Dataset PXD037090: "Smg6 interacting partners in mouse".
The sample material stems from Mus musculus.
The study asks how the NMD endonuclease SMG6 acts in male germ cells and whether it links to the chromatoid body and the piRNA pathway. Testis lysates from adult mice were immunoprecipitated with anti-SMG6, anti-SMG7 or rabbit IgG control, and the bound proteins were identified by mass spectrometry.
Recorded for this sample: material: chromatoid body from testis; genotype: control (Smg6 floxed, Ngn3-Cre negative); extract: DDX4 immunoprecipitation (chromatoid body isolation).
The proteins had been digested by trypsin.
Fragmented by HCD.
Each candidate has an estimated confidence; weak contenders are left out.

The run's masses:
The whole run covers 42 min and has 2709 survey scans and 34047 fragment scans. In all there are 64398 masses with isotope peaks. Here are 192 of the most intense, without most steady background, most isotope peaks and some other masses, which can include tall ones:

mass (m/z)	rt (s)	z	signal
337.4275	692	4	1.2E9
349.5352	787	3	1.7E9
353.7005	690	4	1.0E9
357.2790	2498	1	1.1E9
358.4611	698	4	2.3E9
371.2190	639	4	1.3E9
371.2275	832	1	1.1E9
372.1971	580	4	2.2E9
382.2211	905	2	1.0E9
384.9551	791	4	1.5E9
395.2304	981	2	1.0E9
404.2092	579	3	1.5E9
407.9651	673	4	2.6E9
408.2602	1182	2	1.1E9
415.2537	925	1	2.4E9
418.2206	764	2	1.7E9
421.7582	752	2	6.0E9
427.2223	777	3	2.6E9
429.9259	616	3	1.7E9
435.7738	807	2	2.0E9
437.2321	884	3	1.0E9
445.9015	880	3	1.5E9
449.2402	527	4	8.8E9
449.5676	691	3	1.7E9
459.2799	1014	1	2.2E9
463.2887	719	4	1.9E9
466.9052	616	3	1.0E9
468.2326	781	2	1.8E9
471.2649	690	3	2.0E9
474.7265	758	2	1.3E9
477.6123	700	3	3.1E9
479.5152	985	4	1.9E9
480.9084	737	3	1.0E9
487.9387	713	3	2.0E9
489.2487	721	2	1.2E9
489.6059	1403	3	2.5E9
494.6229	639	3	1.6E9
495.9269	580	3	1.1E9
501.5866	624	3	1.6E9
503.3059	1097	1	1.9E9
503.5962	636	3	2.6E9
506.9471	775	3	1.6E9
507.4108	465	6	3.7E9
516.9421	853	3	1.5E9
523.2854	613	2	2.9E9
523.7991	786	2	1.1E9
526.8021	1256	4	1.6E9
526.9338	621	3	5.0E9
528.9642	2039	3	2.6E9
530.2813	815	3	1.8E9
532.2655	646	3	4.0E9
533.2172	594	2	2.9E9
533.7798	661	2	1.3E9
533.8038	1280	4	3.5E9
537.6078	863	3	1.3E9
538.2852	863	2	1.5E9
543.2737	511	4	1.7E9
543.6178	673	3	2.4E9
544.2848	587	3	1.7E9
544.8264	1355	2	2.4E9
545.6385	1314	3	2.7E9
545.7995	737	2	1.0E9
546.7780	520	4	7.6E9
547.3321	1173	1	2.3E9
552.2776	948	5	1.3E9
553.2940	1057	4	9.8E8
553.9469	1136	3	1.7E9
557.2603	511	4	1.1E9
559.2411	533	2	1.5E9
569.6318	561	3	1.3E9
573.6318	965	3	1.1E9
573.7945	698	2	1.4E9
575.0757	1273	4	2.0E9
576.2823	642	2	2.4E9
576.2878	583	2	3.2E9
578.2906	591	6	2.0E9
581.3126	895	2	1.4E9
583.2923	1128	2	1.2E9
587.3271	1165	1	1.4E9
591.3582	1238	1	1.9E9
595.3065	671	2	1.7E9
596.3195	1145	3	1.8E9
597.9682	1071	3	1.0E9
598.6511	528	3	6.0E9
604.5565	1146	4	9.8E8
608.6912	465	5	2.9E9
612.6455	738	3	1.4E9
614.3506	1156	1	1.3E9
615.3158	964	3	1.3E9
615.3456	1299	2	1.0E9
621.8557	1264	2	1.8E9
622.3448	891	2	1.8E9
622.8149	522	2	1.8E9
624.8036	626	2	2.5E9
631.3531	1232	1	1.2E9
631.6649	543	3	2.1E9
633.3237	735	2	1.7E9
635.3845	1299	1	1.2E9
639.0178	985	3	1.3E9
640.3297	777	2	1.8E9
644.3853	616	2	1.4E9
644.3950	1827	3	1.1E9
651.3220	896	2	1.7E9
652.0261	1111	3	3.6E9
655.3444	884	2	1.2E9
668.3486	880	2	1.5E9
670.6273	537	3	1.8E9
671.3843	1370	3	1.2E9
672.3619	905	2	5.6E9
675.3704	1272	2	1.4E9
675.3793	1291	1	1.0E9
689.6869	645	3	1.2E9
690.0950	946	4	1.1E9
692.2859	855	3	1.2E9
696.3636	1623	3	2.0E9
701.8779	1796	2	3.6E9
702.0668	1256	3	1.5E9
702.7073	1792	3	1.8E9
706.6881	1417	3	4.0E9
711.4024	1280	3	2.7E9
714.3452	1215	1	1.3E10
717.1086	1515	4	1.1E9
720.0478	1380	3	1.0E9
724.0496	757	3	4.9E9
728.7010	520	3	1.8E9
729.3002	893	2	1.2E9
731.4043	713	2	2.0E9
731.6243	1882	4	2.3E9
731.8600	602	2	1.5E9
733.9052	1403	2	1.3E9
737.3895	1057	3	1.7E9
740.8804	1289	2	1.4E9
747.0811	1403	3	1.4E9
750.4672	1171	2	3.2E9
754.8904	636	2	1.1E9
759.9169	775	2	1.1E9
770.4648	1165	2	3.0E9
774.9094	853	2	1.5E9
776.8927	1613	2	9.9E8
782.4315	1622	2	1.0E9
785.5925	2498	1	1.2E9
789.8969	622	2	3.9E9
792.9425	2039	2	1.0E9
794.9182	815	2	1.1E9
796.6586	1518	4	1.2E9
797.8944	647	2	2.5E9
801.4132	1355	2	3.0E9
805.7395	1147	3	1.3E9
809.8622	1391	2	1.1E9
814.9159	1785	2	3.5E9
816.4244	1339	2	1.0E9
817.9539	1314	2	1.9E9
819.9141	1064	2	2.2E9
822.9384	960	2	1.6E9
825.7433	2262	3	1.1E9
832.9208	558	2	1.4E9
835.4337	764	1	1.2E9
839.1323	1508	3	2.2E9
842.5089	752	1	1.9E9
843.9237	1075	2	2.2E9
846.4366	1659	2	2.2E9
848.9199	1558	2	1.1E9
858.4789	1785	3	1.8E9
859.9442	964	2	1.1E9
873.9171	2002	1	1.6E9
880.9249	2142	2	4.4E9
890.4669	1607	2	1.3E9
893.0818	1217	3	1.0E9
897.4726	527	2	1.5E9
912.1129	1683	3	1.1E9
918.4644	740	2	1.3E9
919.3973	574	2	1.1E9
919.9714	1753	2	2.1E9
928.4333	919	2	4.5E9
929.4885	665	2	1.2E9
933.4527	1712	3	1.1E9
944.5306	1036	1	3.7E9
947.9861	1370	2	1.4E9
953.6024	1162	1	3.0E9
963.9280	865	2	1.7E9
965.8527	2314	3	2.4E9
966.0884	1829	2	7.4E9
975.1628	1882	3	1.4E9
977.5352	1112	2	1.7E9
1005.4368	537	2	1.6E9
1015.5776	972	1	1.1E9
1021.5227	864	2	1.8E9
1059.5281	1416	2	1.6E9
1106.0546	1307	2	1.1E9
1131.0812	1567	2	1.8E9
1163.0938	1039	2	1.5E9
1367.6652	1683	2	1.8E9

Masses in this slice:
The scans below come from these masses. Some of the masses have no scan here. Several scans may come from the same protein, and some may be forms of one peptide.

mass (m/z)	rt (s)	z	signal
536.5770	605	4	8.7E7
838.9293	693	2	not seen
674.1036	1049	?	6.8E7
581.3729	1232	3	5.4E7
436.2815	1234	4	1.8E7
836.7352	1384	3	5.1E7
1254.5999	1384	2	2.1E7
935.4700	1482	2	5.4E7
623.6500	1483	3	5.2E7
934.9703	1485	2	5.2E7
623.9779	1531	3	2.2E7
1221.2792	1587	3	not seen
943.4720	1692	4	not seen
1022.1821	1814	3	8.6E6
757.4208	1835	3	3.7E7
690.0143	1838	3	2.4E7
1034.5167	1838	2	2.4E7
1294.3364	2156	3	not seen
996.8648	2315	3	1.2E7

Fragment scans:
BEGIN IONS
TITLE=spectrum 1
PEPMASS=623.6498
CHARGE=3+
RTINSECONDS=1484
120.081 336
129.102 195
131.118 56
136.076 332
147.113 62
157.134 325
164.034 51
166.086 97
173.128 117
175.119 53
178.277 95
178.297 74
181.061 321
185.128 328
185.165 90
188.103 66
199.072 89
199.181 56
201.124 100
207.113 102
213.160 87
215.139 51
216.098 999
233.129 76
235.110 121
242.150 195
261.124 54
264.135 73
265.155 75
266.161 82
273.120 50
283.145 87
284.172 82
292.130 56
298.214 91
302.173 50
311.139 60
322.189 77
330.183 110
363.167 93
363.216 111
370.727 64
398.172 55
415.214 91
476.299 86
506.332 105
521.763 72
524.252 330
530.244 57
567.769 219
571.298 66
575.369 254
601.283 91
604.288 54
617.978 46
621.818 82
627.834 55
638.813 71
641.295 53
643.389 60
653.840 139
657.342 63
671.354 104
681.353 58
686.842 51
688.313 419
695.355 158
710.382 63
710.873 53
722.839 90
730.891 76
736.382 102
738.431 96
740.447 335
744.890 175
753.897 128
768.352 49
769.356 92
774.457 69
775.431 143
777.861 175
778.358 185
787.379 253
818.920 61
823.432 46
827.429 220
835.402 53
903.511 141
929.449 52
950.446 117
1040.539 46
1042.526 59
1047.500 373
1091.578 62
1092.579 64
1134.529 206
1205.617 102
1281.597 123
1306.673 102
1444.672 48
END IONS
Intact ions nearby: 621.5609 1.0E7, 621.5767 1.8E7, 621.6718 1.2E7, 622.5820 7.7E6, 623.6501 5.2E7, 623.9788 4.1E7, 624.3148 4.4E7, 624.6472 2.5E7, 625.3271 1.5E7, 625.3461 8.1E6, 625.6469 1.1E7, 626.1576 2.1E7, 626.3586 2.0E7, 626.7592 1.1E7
Annotation: F immonium at 120.081, Y immonium at 136.076, y1 at 166.086, a2 at 188.103, b2-NH3 at 199.072, b2 at 216.098, y2 at 265.155, internal TNG at 273.120, internal SLT at 302.173, b3 at 363.167, internal PHK at 363.216, y6²⁺ at 370.727, internal PHKL at 476.299, y4 at 506.332, internal PHKLV at 575.369, precursor-NH3³⁺ at 617.978, y5 at 643.389, y11²⁺ at 653.840, y12²⁺ at 710.382, y6 at 740.447, y13-H2O²⁺ at 744.890, y13²⁺ at 753.897, b7 at 778.358, y14-NH3²⁺ at 818.920, y14²⁺ at 827.429, b8 at 835.402, y7 at 903.511, y9 at 1091.578, y9 13C at 1092.579, y10 at 1205.617, y11 at 1306.673
Putative peptide: SQFSLTNGMYPHKLVF
How sure: high, 99%
Not ruled out: none
Protein: Large ribosomal subunit protein eL6 (Rpl6, P47911)
Another precursor seems to contribute: ALIQYFSPYVSADMHK (3+, m/z 623.98): y1 at 147.113, b2 at 185.128, y2 at 284.172, b3 at 298.214, y3 at 415.214, y4 at 530.244, y6 at 688.313, y7 at 787.379, b7 at 823.432, y8 at 950.446, y9 at 1047.500, y10 at 1134.529, y11 at 1281.597

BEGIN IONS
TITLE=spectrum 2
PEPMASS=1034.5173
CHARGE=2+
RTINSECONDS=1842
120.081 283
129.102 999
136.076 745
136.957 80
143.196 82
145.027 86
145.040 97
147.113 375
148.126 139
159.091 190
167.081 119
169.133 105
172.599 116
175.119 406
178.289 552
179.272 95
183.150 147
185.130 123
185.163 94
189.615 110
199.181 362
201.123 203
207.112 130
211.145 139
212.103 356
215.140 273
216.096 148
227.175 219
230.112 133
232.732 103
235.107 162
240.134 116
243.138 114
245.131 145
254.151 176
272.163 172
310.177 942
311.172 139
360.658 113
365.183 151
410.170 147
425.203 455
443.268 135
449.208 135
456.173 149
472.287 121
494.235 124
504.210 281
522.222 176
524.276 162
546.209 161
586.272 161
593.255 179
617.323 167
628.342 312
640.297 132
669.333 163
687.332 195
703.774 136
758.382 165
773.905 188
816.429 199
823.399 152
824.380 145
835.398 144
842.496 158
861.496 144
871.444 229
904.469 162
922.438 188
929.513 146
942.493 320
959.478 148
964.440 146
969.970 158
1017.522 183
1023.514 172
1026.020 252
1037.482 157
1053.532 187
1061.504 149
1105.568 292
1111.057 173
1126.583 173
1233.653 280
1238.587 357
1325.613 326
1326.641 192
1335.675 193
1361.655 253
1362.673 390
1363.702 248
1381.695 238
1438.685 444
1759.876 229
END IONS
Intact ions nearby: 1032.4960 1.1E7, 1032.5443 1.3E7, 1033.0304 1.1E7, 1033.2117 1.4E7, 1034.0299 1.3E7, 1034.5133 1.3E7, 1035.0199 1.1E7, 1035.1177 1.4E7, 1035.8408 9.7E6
Annotation: y1-H2O at 129.102, Y immonium at 136.076, y1 at 147.113, b3-H2O at 212.103, b3 at 230.112, y2 at 310.177, y3 at 425.203, b5-H2O at 504.210, b5 at 522.222, y4 at 524.276, b6 at 593.255, y10²⁺ at 617.323, y5-H2O at 669.333, y5 at 687.332, y6 at 758.382, y13²⁺ at 773.905, b8 at 835.398, y7 at 871.444, y8 at 942.493, precursor-NH3²⁺ at 1026.020, y9 at 1105.568, y10 at 1233.653, y11 at 1362.673, b13-H2O at 1363.702, b13 at 1381.695
Putative peptide: ASAYEALEKYALAYVDYK
How sure: high, 99%
Not ruled out: none
Protein: Mitochondrial import receptor subunit TOM34 (Tomm34, Q9CYG7)

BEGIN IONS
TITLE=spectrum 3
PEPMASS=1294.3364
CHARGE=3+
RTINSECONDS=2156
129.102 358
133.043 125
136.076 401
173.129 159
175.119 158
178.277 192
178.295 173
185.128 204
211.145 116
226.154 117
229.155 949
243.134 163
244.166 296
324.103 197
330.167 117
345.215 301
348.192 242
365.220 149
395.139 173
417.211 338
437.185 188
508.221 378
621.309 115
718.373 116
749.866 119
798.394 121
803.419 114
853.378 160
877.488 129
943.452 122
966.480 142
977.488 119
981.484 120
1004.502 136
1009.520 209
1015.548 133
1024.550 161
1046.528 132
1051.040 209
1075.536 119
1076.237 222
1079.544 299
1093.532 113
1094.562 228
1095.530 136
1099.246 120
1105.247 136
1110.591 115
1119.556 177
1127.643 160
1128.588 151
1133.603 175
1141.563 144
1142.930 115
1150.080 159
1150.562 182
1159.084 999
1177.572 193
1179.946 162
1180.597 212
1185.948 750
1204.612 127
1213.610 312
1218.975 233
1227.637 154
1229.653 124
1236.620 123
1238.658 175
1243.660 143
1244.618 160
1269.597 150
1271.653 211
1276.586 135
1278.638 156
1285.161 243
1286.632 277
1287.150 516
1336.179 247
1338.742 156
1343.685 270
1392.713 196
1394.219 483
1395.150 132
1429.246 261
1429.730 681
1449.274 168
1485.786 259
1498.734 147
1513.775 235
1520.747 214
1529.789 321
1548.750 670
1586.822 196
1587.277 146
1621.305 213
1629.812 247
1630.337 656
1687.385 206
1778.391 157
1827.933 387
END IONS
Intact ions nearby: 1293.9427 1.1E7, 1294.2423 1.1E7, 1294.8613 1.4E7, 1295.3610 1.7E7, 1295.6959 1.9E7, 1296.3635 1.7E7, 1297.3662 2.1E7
Annotation: nothing assigned
Putative peptide: unknown

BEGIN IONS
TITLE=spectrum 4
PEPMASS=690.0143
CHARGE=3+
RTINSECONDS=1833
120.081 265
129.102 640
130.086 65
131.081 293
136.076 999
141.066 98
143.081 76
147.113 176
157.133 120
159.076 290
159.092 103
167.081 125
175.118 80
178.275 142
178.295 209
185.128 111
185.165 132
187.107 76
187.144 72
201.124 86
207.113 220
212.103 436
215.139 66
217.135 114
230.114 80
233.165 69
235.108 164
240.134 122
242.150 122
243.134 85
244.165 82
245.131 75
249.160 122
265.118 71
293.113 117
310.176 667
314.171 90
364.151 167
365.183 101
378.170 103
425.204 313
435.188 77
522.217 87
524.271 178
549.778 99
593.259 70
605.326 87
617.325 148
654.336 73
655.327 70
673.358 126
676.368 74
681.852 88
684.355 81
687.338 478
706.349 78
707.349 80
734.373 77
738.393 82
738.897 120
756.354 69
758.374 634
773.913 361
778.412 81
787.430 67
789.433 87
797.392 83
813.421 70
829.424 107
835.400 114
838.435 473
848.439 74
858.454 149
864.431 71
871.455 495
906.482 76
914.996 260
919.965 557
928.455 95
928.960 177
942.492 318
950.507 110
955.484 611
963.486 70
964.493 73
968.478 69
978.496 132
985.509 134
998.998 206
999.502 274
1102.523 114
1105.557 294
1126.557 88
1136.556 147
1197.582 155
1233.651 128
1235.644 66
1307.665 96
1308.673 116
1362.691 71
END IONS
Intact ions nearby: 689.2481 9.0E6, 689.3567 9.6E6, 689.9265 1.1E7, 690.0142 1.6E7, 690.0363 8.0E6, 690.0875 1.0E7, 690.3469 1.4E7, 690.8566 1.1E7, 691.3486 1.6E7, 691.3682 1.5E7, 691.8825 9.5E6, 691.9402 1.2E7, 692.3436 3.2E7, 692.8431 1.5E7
The same neutral mass as scan 2, at another charge and at about the same time. Recurring here: that scan's y6, y7, y8, y9, y10, y10²⁺, y11 and y13²⁺.
Annotation: y1-H2O at 129.102, y1-NH3 at 130.086, a2 at 131.081, Y immonium at 136.076, b2-H2O at 141.066, y1 at 147.113, internal AL-CO at 157.133, b2 at 159.076, internal AL at 185.128, internal AY-CO at 207.113, b3-H2O at 212.103, internal LE-CO at 215.139, b3 at 230.114, internal AY at 235.108, internal LE at 243.134, internal YE-CO at 265.118, internal YE at 293.113, y2 at 310.176, internal EAL at 314.171, internal AYE at 364.151, y3 at 425.204, internal AYEA at 435.188, b5 at 522.217, y4 at 524.271, b6 at 593.259, y10²⁺ at 617.325, y11²⁺ at 681.852, y5 at 687.338, b7 at 706.349, y12²⁺ at 738.393, y12²⁺ 13C at 738.897, y6 at 758.374, y13²⁺ at 773.913, b15-H2O²⁺ at 813.421, y14-H2O²⁺ at 829.424, y14²⁺ at 838.435, y7 at 871.455, y15²⁺ at 919.965, y8 at 942.492, y16²⁺ at 955.484, b9 at 963.486, b9 13C at 964.493, y17²⁺ at 998.998, y17²⁺ 13C at 999.502, y9 at 1105.557, b11 at 1197.582, y10 at 1233.651, y11 at 1362.691
Putative peptide: ASAYEALEKYALAYVDYK
How sure: high, 99%
Not ruled out: none
Protein: Mitochondrial import receptor subunit TOM34 (Tomm34, Q9CYG7)

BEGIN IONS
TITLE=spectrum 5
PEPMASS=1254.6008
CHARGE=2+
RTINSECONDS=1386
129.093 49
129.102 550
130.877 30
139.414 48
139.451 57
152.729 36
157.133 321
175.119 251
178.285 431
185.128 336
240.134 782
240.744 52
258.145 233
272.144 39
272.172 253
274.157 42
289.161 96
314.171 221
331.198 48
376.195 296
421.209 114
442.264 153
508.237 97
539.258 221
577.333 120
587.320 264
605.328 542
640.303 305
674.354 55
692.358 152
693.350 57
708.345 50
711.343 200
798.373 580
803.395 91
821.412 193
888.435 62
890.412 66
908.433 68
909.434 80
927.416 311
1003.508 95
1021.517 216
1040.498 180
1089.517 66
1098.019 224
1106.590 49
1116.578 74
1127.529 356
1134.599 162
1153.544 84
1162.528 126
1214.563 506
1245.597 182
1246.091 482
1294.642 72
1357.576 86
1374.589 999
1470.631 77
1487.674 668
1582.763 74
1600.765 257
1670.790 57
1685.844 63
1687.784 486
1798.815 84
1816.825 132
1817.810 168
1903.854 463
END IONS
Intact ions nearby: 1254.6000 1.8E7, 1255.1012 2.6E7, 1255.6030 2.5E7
Annotation: a2 at 157.133, y1 at 175.119, b2 at 185.128, internal EK-H2O at 240.134, internal EK at 258.145, y2 at 289.161, b3 at 314.171, y3 at 376.195, internal EKY at 421.209, b4 at 442.264, internal EKYS at 508.237, y4 at 539.258, a5 at 577.333, b5-H2O at 587.320, b5 at 605.328, y5 at 640.303, b6-H2O at 674.354, b6 at 692.358, y6 at 711.343, y7 at 798.373, b7-H2O at 803.395, b7 at 821.412, b8-H2O at 890.412, b8 at 908.433, y8 at 927.416, b9-H2O at 1003.508, b9 at 1021.517, y9 at 1040.498, y19-NH3²⁺ at 1089.517, y19²⁺ at 1098.019, b10-H2O at 1116.578, y10 at 1127.529, b10 at 1134.599, y20-H2O²⁺ at 1153.544, y20²⁺ at 1162.528, y11 at 1214.563, precursor-H2O²⁺ at 1245.597, precursor-NH3²⁺ at 1246.091, b11 at 1294.642, y12-NH3 at 1357.576, y12 at 1374.589, y13-NH3 at 1470.631, y13 at 1487.674, y14-H2O at 1582.763, y14 at 1600.765, y15-NH3 at 1670.790, y15 at 1687.784, y16-H2O at 1798.815, y16 at 1816.825, y17 at 1903.854
Putative peptide: AIEKYSESLLC(+57.02)SSLESATYSNR
How sure: high, 99%
Not ruled out: none
Protein: Mitochondrial import receptor subunit TOM34 (Tomm34, Q9CYG7)

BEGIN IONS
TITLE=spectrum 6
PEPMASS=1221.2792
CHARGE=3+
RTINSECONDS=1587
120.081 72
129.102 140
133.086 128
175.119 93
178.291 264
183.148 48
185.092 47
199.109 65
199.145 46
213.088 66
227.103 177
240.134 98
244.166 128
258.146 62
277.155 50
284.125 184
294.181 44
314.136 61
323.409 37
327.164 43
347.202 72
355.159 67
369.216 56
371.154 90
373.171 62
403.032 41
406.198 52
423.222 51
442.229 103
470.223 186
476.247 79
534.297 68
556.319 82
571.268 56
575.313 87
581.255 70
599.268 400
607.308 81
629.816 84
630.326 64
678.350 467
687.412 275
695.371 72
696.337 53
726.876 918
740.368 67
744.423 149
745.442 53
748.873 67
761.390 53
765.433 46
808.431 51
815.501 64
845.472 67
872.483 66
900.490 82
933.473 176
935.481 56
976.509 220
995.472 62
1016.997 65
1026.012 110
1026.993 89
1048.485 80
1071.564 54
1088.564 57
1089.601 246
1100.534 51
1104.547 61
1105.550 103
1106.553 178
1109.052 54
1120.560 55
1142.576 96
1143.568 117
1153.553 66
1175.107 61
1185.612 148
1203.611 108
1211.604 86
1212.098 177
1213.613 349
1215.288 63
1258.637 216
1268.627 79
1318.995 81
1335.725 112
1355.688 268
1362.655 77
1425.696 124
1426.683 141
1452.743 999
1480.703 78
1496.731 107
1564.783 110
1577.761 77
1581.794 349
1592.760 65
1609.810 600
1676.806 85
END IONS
Annotation: y1 at 175.119, internal PD-CO at 185.092, internal PE-CO at 199.109, internal PD at 213.088, internal PE at 227.103, internal APD at 284.125, internal PES at 314.136, y3 at 347.202, internal APDA at 355.159, internal PESG at 371.154, internal ESGV at 373.171, internal VEPP at 423.222, b8-NH3²⁺ at 442.229, internal PESGV at 470.223, y4 at 476.247, y5 at 575.313, internal PESGVE at 599.268, b11²⁺ at 607.308, y11²⁺ at 629.816, y12²⁺ at 678.350, y13²⁺ at 726.876, b14-NH3²⁺ at 740.368, b14²⁺ at 748.873, y6 at 761.390, a8 at 872.483, b8 at 900.490, y8 at 933.473, y19-H2O²⁺ at 1016.997, y19²⁺ at 1026.012, y9 at 1048.485, b21²⁺ at 1104.547, y21-H2O²⁺ at 1109.052, b10 at 1142.576, y10-H2O at 1143.568, a11 at 1185.612, b11 at 1213.613, y11 at 1258.637, y12 at 1355.688, b13 at 1425.696, y13 at 1452.743, b14 at 1496.731, y14-NH3 at 1564.783, y14 at 1581.794, b15-NH3 at 1592.760, b15 at 1609.810
Putative peptide: LSEATRELQNAPDAIPESGVEPPPLDTAWVEATR isolated at M+2
How sure: high, 99%
Not ruled out: none
Protein: COP9 signalosome complex subunit 1 (Gps1, Q99LD4)

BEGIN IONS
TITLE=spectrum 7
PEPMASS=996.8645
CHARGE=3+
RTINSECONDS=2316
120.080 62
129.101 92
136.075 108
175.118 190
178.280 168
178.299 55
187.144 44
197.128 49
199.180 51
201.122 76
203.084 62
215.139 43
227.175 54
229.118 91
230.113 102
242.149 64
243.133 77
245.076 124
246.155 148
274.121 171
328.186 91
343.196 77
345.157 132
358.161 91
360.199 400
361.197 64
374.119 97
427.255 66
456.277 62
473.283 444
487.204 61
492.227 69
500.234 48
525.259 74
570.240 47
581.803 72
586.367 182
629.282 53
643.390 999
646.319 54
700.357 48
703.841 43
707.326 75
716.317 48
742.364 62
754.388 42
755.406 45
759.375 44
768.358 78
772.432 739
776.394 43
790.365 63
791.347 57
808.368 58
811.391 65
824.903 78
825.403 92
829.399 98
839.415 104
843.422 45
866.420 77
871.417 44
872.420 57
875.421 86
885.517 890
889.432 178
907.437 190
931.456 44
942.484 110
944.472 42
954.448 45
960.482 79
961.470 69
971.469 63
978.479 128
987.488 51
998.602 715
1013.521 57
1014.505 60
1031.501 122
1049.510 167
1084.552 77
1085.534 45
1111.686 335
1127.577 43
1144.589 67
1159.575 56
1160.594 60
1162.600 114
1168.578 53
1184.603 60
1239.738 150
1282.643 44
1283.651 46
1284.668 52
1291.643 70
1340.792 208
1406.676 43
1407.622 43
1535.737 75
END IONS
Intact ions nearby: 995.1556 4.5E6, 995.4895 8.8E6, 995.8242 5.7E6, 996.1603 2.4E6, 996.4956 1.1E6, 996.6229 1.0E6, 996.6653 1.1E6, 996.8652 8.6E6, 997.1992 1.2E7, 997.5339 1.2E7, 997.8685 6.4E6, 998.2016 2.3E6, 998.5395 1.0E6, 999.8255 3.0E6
Annotation: F immonium at 120.080, y1 at 175.118, internal LT-CO at 187.144, internal LT-H2O at 197.128, internal LI-CO at 199.180, internal TV at 201.122, b2 at 203.084, internal LT at 215.139, internal LI at 227.175, internal TQ at 230.113, internal QL at 242.149, internal LE at 243.133, internal ED at 245.076, y2 at 246.155, b3 at 274.121, internal LTQ at 343.196, b4 at 345.157, internal LED at 358.161, y3 at 360.199, internal EDE at 374.119, y4 at 473.283, internal LEDE at 487.204, b5 at 492.227, y5 at 586.367, y6 at 643.390, b7 at 707.326, y7-NH3 at 755.406, y7 at 772.432, b8-H2O at 790.365, b8-NH3 at 791.347, b8 at 808.368, y8 at 885.517, b9-H2O at 889.432, b9 at 907.437, b10 at 978.479, y9 at 998.602, b11-H2O at 1031.501, b11 at 1049.510, y10 at 1111.686, b12-H2O at 1144.589, b12 at 1162.600, y11 at 1239.738, b13 at 1291.643, y12 at 1340.792, b14 at 1406.676
Putative peptide: MAAAFNTTVAALEDELTQLILEGLINAR
How sure: high, 99%
Not ruled out: none
Protein: COP9 signalosome complex subunit 1 (Gps1, Q99LD4)
Another precursor seems to contribute: DLVVLLFETALLSSGFSLEDPQTHSNR (3+, m/z 996.85): b2 at 229.118, b3 at 328.186, b4 at 427.255, y6 at 742.364, y7 at 839.415

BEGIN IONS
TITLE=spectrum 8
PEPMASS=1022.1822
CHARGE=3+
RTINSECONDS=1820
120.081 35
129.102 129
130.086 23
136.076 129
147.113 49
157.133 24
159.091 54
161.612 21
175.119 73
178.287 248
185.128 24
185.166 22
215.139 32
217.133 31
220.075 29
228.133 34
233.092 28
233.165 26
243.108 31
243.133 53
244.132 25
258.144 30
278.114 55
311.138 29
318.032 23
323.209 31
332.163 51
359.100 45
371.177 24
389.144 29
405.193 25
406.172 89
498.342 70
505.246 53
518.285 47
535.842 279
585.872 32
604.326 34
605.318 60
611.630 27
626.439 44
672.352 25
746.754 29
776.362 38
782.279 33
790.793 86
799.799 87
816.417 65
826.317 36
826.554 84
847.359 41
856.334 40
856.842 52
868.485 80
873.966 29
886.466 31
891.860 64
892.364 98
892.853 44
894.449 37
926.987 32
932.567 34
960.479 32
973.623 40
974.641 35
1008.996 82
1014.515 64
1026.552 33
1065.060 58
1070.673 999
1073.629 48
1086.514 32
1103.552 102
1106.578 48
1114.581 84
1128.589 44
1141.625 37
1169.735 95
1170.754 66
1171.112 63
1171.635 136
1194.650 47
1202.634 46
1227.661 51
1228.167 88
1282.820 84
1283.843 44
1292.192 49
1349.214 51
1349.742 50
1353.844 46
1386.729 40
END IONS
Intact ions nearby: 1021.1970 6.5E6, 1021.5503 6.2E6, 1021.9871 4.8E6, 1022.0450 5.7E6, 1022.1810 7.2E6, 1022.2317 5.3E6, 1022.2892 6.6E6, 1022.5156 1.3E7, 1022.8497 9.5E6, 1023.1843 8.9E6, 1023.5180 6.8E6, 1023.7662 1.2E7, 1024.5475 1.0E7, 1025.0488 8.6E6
Annotation: F immonium at 120.081, y1 at 175.119, internal PFS at 332.163, y4 at 498.342, y9²⁺ at 535.842, y5 at 626.439, b14-H2O²⁺ at 790.793, b14²⁺ at 799.799, y7 at 826.554, b15²⁺ at 856.334, b15²⁺ 13C at 856.842, b16²⁺ at 891.860, b16²⁺ 13C at 892.364, y8 at 973.623, y9 at 1070.673, y10 at 1169.735, y11 at 1282.820
Putative peptide: DGNC(+57.02)TDC(+57.02)IKDC(+57.02)TSALALVPFSIKPLLR
How sure: fairly high, 90%
Not ruled out: none
Protein: Mitochondrial import receptor subunit TOM34 (Tomm34, Q9CYG7)

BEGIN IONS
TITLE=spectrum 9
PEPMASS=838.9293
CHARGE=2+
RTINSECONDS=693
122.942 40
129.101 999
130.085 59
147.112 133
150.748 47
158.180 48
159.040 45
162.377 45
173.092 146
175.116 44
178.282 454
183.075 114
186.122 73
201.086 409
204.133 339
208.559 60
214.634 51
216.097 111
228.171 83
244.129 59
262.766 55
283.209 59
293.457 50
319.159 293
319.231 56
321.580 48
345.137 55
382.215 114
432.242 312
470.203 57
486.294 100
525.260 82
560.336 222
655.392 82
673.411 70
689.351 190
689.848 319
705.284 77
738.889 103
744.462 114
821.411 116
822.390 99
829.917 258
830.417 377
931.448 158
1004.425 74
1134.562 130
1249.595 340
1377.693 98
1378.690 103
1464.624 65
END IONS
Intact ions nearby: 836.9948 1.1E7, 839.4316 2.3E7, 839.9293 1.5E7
Annotation: y1-H2O at 129.101, y1-NH3 at 130.085, y1 at 147.112, a2 at 173.092, b2-H2O at 183.075, y2-H2O at 186.122, b2 at 201.086, y2 at 204.133, internal VK at 228.171, internal KD at 244.129, y3 at 319.159, y4 at 432.242, b5-H2O at 525.260, y5 at 560.336, y6 at 673.411, y12²⁺ at 689.351, y12²⁺ 13C at 689.848, y13²⁺ at 738.889, y7 at 744.462, precursor-H2O²⁺ at 829.917, precursor-NH3²⁺ at 830.417, b9 at 1004.425, y10 at 1134.562, y11 at 1249.595, y12 at 1377.693, y12 13C at 1378.690
Putative peptide: EAVKDC(+57.02)TEALKLDGK
How sure: high, 99%
Not ruled out: none
Protein: Mitochondrial import receptor subunit TOM34 (Tomm34, Q9CYG7)

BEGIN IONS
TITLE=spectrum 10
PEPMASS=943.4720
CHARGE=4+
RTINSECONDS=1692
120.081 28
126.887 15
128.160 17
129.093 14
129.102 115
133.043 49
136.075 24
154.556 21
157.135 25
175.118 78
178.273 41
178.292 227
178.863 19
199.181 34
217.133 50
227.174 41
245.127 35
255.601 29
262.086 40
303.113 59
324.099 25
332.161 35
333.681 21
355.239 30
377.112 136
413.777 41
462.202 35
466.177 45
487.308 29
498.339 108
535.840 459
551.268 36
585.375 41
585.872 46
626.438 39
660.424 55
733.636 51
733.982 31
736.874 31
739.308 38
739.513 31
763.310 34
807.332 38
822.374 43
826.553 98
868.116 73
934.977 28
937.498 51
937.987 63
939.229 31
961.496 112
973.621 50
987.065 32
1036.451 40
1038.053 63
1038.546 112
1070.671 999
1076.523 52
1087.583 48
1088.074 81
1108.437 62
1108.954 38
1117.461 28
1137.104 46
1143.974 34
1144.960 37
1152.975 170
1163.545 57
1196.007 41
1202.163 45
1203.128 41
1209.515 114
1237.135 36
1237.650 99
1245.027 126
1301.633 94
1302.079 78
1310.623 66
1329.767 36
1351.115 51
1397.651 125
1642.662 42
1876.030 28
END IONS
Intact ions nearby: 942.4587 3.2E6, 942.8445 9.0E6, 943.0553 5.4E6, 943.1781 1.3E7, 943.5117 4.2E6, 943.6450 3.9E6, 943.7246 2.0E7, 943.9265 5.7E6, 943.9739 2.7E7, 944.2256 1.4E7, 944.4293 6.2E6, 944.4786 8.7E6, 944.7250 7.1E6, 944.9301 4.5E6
Compared with scan 8, this peptide measures about 706.33 Da heavier. Recurring here: that scan's y1, y4, y5, y7, y8, y9 and y9²⁺. Shifted by that mass, divided by the ion's charge: that scan's b14²⁺ to 1152.975 (b20²⁺ here), b15²⁺ to 1209.515 (b21²⁺ here), b16²⁺ to 1245.027 (b22²⁺ here).
Annotation: F immonium at 120.081, C(cam) immonium at 133.043, Y immonium at 136.075, y1 at 175.118, internal LL-CO at 199.181, internal PF-CO at 217.133, internal LL at 227.174, internal PF at 245.127, b3 at 303.113, internal C(+57.02)Y at 324.099, internal PFS at 332.161, y7²⁺ at 413.777, b4 at 466.177, y8²⁺ at 487.308, y4 at 498.339, y9²⁺ at 535.840, y10²⁺ at 585.375, y10²⁺ 13C at 585.872, y5 at 626.438, y13²⁺ at 733.982, y6 at 739.513, b7 at 822.374, y7 at 826.553, precursor-NH3⁴⁺ at 939.229, y8 at 973.621, y9 at 1070.671, b19-H2O²⁺ at 1108.437, b19-NH3²⁺ at 1108.954, b19²⁺ at 1117.461, b20-H2O²⁺ at 1143.974, b20²⁺ at 1152.975, b21²⁺ at 1209.515, b22²⁺ at 1245.027, b24²⁺ at 1351.115, b14 at 1642.662
Putative peptide: AAC(+57.02)YLKDGNC(+57.02)TDC(+57.02)IKDC(+57.02)TSALALVPFSIKPLLR
How sure: high, 99%
Not ruled out: none
Protein: Mitochondrial import receptor subunit TOM34 (Tomm34, Q9CYG7)
Another precursor seems to contribute: TC(+57.02)DISFSDPDDLLNFK (2+, m/z 943.93): b2 at 262.086, b3 at 377.112, y8 at 961.496, y9 at 1076.523, y11 at 1310.623

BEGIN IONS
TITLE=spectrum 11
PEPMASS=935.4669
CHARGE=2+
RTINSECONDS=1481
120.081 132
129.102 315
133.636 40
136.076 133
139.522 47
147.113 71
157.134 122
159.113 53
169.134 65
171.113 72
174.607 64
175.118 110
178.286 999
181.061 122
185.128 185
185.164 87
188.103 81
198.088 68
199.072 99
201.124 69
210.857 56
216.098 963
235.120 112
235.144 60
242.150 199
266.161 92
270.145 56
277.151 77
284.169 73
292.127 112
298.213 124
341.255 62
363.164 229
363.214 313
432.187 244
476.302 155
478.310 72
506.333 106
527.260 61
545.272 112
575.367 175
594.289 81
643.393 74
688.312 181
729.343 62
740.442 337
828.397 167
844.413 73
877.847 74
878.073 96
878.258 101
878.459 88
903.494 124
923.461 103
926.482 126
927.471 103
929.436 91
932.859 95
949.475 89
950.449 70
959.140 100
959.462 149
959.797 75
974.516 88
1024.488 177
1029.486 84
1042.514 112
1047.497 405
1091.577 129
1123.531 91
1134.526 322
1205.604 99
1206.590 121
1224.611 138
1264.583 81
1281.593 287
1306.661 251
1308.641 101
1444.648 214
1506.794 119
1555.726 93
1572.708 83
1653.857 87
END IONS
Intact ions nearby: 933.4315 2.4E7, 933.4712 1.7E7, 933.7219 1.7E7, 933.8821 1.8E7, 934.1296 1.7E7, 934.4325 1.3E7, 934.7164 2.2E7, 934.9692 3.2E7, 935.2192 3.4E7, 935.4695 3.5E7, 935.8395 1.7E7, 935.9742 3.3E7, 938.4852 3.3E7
Annotation: F immonium at 120.081, y1-H2O at 129.102, Y immonium at 136.076, y1 at 147.113, a2 at 157.134, b2 at 185.128, y2-H2O at 266.161, y2 at 284.169, b3 at 298.213, y6 at 688.312, y8 at 950.449, y9-H2O at 1029.486, y9 at 1047.497, y10 at 1134.526, y11-NH3 at 1264.583, y11 at 1281.593, y12 at 1444.648, y13 at 1572.708
Putative peptide: ALIQYFSPYVSADMHK
How sure: high, 99%
Not ruled out: none
Protein: COP9 signalosome complex subunit 1 (Gps1, Q99LD4)

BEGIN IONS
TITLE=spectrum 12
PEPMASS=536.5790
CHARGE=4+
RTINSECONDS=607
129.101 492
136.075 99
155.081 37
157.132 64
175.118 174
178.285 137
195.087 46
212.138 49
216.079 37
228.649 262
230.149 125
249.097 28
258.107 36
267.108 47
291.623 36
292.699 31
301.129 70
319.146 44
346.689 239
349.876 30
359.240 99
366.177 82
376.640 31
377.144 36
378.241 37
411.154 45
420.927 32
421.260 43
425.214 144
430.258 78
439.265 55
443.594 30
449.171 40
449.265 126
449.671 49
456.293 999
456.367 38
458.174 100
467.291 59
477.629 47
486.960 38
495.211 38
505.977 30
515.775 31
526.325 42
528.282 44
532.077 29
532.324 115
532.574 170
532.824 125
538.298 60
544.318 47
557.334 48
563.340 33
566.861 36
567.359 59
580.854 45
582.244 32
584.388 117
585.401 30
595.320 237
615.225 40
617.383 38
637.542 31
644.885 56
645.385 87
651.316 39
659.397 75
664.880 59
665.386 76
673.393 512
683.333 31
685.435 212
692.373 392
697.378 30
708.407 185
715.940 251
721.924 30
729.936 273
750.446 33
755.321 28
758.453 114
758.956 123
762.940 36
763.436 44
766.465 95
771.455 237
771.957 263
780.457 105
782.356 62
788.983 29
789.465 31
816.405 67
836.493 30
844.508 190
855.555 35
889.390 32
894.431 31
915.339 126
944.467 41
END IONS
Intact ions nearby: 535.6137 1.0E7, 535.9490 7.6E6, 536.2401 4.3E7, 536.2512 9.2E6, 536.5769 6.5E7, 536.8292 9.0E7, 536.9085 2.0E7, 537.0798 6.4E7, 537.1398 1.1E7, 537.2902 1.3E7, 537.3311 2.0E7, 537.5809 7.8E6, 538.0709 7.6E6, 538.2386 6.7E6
Annotation: nothing assigned
Putative peptide: no reliable match
Part of the spectrum fits: YHGHSMSDPGISYR (3+, m/z 536.24): y1 at 175.118, b2 at 301.129, y3 at 425.214, b4 at 495.211, y4 at 538.298, b5 at 582.244, y5 at 595.320, y6 at 692.373, y8 at 894.431, b8 at 915.339

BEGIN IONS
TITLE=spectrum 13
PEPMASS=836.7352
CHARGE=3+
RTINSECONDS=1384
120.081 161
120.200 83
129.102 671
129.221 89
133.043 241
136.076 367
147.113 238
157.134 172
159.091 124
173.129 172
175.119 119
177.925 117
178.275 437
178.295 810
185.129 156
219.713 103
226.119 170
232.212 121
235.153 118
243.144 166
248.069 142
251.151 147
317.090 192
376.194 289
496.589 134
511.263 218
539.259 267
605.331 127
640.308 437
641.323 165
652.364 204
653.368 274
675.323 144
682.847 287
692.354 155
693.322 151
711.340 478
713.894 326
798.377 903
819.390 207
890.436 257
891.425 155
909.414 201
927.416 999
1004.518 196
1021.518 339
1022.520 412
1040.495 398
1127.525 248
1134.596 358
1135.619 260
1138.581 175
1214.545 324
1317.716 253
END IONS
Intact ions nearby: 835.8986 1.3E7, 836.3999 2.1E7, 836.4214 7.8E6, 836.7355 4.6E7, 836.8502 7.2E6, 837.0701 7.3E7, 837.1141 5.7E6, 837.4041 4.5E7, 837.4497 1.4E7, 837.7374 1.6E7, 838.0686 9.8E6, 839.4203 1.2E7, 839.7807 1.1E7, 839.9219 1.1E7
Same neutral mass as scan 5, at another charge and at about the same time. The peaks in common include scan 5's y4, y5, y6, y7, y8, y9, y10 and y11.
Annotation: C(cam) immonium at 133.043, Y immonium at 136.076, a2 at 157.134, y1 at 175.119, b2 at 185.129, internal C(+57.02)S at 248.069, y3 at 376.194, b9²⁺ at 511.263, y4 at 539.259, b5 at 605.331, y5 at 640.308, b6-NH3 at 675.323, b6 at 692.354, y6-H2O at 693.322, y6 at 711.340, y7 at 798.377, b8-H2O at 890.436, b8-NH3 at 891.425, y8-H2O at 909.414, y8 at 927.416, b9 at 1021.518, b9 13C at 1022.520, y9 at 1040.495, y10 at 1127.525, b10 at 1134.596, y11 at 1214.545
Putative peptide: AIEKYSESLLC(+57.02)SSLESATYSNR
How sure: high, 99%
Not ruled out: none
Protein: Mitochondrial import receptor subunit TOM34 (Tomm34, Q9CYG7)

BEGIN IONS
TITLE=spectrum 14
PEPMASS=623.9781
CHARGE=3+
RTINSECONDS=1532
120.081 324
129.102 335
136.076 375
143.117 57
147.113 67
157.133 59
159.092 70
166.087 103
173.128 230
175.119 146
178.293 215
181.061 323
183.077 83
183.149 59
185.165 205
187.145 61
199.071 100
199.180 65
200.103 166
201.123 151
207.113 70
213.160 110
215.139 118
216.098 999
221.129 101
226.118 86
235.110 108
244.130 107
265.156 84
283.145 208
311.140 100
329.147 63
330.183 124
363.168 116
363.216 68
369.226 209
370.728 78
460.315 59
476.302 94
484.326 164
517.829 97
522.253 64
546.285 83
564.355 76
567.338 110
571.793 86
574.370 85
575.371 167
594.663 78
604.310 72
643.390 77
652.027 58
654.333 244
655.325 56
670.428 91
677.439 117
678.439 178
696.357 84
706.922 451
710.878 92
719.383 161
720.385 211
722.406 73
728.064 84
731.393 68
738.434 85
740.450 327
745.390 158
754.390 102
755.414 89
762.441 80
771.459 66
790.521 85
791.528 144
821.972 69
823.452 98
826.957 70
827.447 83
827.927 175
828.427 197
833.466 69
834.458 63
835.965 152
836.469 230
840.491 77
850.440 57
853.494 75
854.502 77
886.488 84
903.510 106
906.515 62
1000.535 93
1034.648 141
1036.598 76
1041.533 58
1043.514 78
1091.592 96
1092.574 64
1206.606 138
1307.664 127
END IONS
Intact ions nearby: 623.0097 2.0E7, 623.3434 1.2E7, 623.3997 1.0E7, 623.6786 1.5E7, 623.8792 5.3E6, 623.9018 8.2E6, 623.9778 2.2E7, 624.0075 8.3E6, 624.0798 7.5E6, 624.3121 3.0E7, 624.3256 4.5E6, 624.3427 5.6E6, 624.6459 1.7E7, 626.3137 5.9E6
Compared with scan 1, this peptide measures about 0.98 Da heavier. The peaks in common include scan 1's b3, y1, y2, y5, y6, y6²⁺, y7 and y9. Shifted by that mass, divided by the ion's charge: scan 1's y10 to 1206.606, y11 to 1307.664, y11²⁺ to 654.333, y12²⁺ to 710.878, y13²⁺ to 754.390.
Annotation: F immonium at 120.081, Y immonium at 136.076, y1 at 166.087, b2-NH3 at 199.071, b2 at 216.098, y2 at 265.156, b3 at 363.168, internal PHK at 363.216, y6²⁺ at 370.728, internal PHKL at 476.302, y9²⁺ at 546.285, internal PHKLV at 575.371, y5 at 643.390, y11²⁺ at 654.333, y12²⁺ at 710.878, y6 at 740.450, y13-H2O²⁺ at 745.390, y13²⁺ at 754.390, y14²⁺ at 827.927, y14²⁺ 13C at 828.427, y7-NH3 at 886.488, y7 at 903.510, y9 at 1091.592, y10 at 1206.606, y11 at 1307.664
Putative peptide: SQFSLTN(+0.98)GMYPHKLVF
How sure: high, 98%
Not ruled out: none
Protein: Large ribosomal subunit protein eL6 (Rpl6, P47911)

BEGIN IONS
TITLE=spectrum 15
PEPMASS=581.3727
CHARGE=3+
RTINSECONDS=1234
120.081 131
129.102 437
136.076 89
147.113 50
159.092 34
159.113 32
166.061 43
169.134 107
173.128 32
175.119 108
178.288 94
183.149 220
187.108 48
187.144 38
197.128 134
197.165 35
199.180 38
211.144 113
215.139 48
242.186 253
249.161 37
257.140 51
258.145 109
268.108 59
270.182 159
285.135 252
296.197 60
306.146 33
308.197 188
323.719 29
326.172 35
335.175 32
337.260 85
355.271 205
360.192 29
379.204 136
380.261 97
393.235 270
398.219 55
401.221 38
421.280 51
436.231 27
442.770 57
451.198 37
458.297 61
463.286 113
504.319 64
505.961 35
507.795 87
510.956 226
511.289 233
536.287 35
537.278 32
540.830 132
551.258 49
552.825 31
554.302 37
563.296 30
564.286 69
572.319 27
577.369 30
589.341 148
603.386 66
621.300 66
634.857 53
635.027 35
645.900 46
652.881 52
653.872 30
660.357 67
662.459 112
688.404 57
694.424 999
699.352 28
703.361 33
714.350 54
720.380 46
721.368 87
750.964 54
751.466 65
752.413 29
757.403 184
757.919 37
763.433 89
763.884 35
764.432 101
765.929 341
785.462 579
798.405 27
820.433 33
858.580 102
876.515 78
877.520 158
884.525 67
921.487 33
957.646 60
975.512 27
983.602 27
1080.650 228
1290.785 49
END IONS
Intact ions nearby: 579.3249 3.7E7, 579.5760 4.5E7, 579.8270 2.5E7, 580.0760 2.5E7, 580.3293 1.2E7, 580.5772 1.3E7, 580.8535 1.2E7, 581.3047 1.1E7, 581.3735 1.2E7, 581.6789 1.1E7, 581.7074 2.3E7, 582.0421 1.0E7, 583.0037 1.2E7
Annotation: b3-H2O²⁺ at 169.134, y1 at 175.119, b2 at 242.186, internal VSA at 258.145, internal PVV at 296.197, internal LPP at 308.197, b3-H2O at 337.260, b3 at 355.271, b7²⁺ at 380.261, y7²⁺ at 393.235, b8-NH3²⁺ at 421.280, y8²⁺ at 442.770, y13³⁺ at 463.286, internal PPIPV at 504.319, y10²⁺ at 540.830, y5-NH3 at 572.319, y5 at 589.341, internal PPIPVV at 603.386, y12²⁺ at 645.900, b6 at 662.459, y6 at 688.404, y13²⁺ at 694.424, y14²⁺ at 750.964, y14²⁺ 13C at 751.466, y7 at 785.462, b8 at 858.580, y8 at 884.525, b9 at 957.646, y9 at 983.602, y10 at 1080.650, y12 at 1290.785
Putative peptide: LKLPPIPVVPVSAQKR
How sure: high, 99%
Not ruled out: none
Protein: Mitochondrial import receptor subunit TOM34 (Tomm34, Q9CYG7)

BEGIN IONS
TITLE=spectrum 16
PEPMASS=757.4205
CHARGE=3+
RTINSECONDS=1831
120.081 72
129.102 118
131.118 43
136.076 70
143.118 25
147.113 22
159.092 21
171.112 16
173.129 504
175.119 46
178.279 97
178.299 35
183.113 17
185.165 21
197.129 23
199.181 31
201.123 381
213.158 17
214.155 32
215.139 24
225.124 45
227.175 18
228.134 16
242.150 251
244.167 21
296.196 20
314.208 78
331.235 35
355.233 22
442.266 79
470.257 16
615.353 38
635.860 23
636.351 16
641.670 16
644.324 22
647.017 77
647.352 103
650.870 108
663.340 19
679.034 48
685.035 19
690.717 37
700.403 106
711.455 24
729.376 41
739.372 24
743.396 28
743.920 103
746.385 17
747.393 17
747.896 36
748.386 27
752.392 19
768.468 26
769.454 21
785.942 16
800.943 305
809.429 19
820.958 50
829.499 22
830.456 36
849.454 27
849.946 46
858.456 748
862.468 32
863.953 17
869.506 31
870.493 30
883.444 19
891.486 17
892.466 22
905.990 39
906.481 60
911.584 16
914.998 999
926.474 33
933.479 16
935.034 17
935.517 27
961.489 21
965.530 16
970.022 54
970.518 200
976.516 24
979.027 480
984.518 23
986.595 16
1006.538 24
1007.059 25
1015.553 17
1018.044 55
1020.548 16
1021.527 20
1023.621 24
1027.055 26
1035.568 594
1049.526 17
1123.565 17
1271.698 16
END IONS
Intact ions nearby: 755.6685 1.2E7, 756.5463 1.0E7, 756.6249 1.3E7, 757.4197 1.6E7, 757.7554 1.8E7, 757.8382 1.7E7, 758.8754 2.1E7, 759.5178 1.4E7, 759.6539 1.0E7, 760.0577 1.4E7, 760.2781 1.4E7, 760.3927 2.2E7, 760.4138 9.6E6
Annotation: internal VA-CO at 143.118, internal VA at 171.112, a2 at 173.129, y1 at 175.119, b2-H2O at 183.113, internal VL-CO at 185.165, internal IT-H2O at 197.129, b2 at 201.123, internal VL at 213.158, internal LQ-CO at 214.155, internal IT at 215.139, internal IN at 228.134, internal LQ at 242.150, b3-H2O at 296.196, b3 at 314.208, internal LQI at 355.233, b4 at 442.266, y11²⁺ at 615.353, y12²⁺ at 650.870, y19³⁺ at 690.717, y13²⁺ at 700.403, y14²⁺ at 743.920, y15²⁺ at 800.943, y7 at 829.499, y16-H2O²⁺ at 849.454, y16-NH3²⁺ at 849.946, y16²⁺ at 858.456, y17-H2O²⁺ at 905.990, y17-NH3²⁺ at 906.481, y17²⁺ at 914.998, y18-H2O²⁺ at 970.022, b9 at 970.518, y18²⁺ at 979.027, y19-NH3²⁺ at 1027.055, y19²⁺ at 1035.568
Putative peptide: TVLQIDNSVASALEGINRITR
How sure: high, 99%
Not ruled out: none
Protein: Mitochondrial import receptor subunit TOM34 (Tomm34, Q9CYG7)

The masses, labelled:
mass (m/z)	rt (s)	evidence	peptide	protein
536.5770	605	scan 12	not assigned	-
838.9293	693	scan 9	EAVKDC(+57.02)TEALKLDGK	Tomm34
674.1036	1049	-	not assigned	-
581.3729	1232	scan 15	LKLPPIPVVPVSAQKR	Tomm34
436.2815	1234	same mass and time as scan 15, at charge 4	LKLPPIPVVPVSAQKR	Tomm34
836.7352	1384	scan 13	AIEKYSESLLC(+57.02)SSLESATYSNR	Tomm34
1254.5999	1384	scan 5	AIEKYSESLLC(+57.02)SSLESATYSNR	Tomm34
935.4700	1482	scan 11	ALIQYFSPYVSADMHK	Gps1
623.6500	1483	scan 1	SQFSLTNGMYPHKLVF	Rpl6
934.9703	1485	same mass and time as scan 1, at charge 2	SQFSLTNGMYPHKLVF	Rpl6
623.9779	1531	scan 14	SQFSLTN(+0.98)GMYPHKLVF	Rpl6
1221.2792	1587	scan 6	LSEATRELQNAPDAIPESGVEPPPLDTAWVEATR isolated at M+2	Gps1
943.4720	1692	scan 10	AAC(+57.02)YLKDGNC(+57.02)TDC(+57.02)IKDC(+57.02)TSALALVPFSIKPLLR	Tomm34
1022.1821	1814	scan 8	DGNC(+57.02)TDC(+57.02)IKDC(+57.02)TSALALVPFSIKPLLR	Tomm34
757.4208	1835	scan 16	TVLQIDNSVASALEGINRITR	Tomm34
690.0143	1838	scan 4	ASAYEALEKYALAYVDYK	Tomm34
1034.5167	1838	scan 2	ASAYEALEKYALAYVDYK	Tomm34
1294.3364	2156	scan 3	not assigned	-
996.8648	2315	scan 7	MAAAFNTTVAALEDELTQLILEGLINAR	Gps1

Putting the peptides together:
- Scans 2, 4, 5, 8, 9, 10, 13, 15 and 16: 7 peptides of Mitochondrial import receptor subunit TOM34 (Tomm34, Q9CYG7). These scans cover residues 58-90, 92-130, 142-157, 212-233 and 245-259 of its 309 residues.
- Scans 6, 7 and 11: 3 peptides of COP9 signalosome complex subunit 1 (Gps1, Q99LD4). These scans cover residues 82-115 and 353-396 of its 471 residues.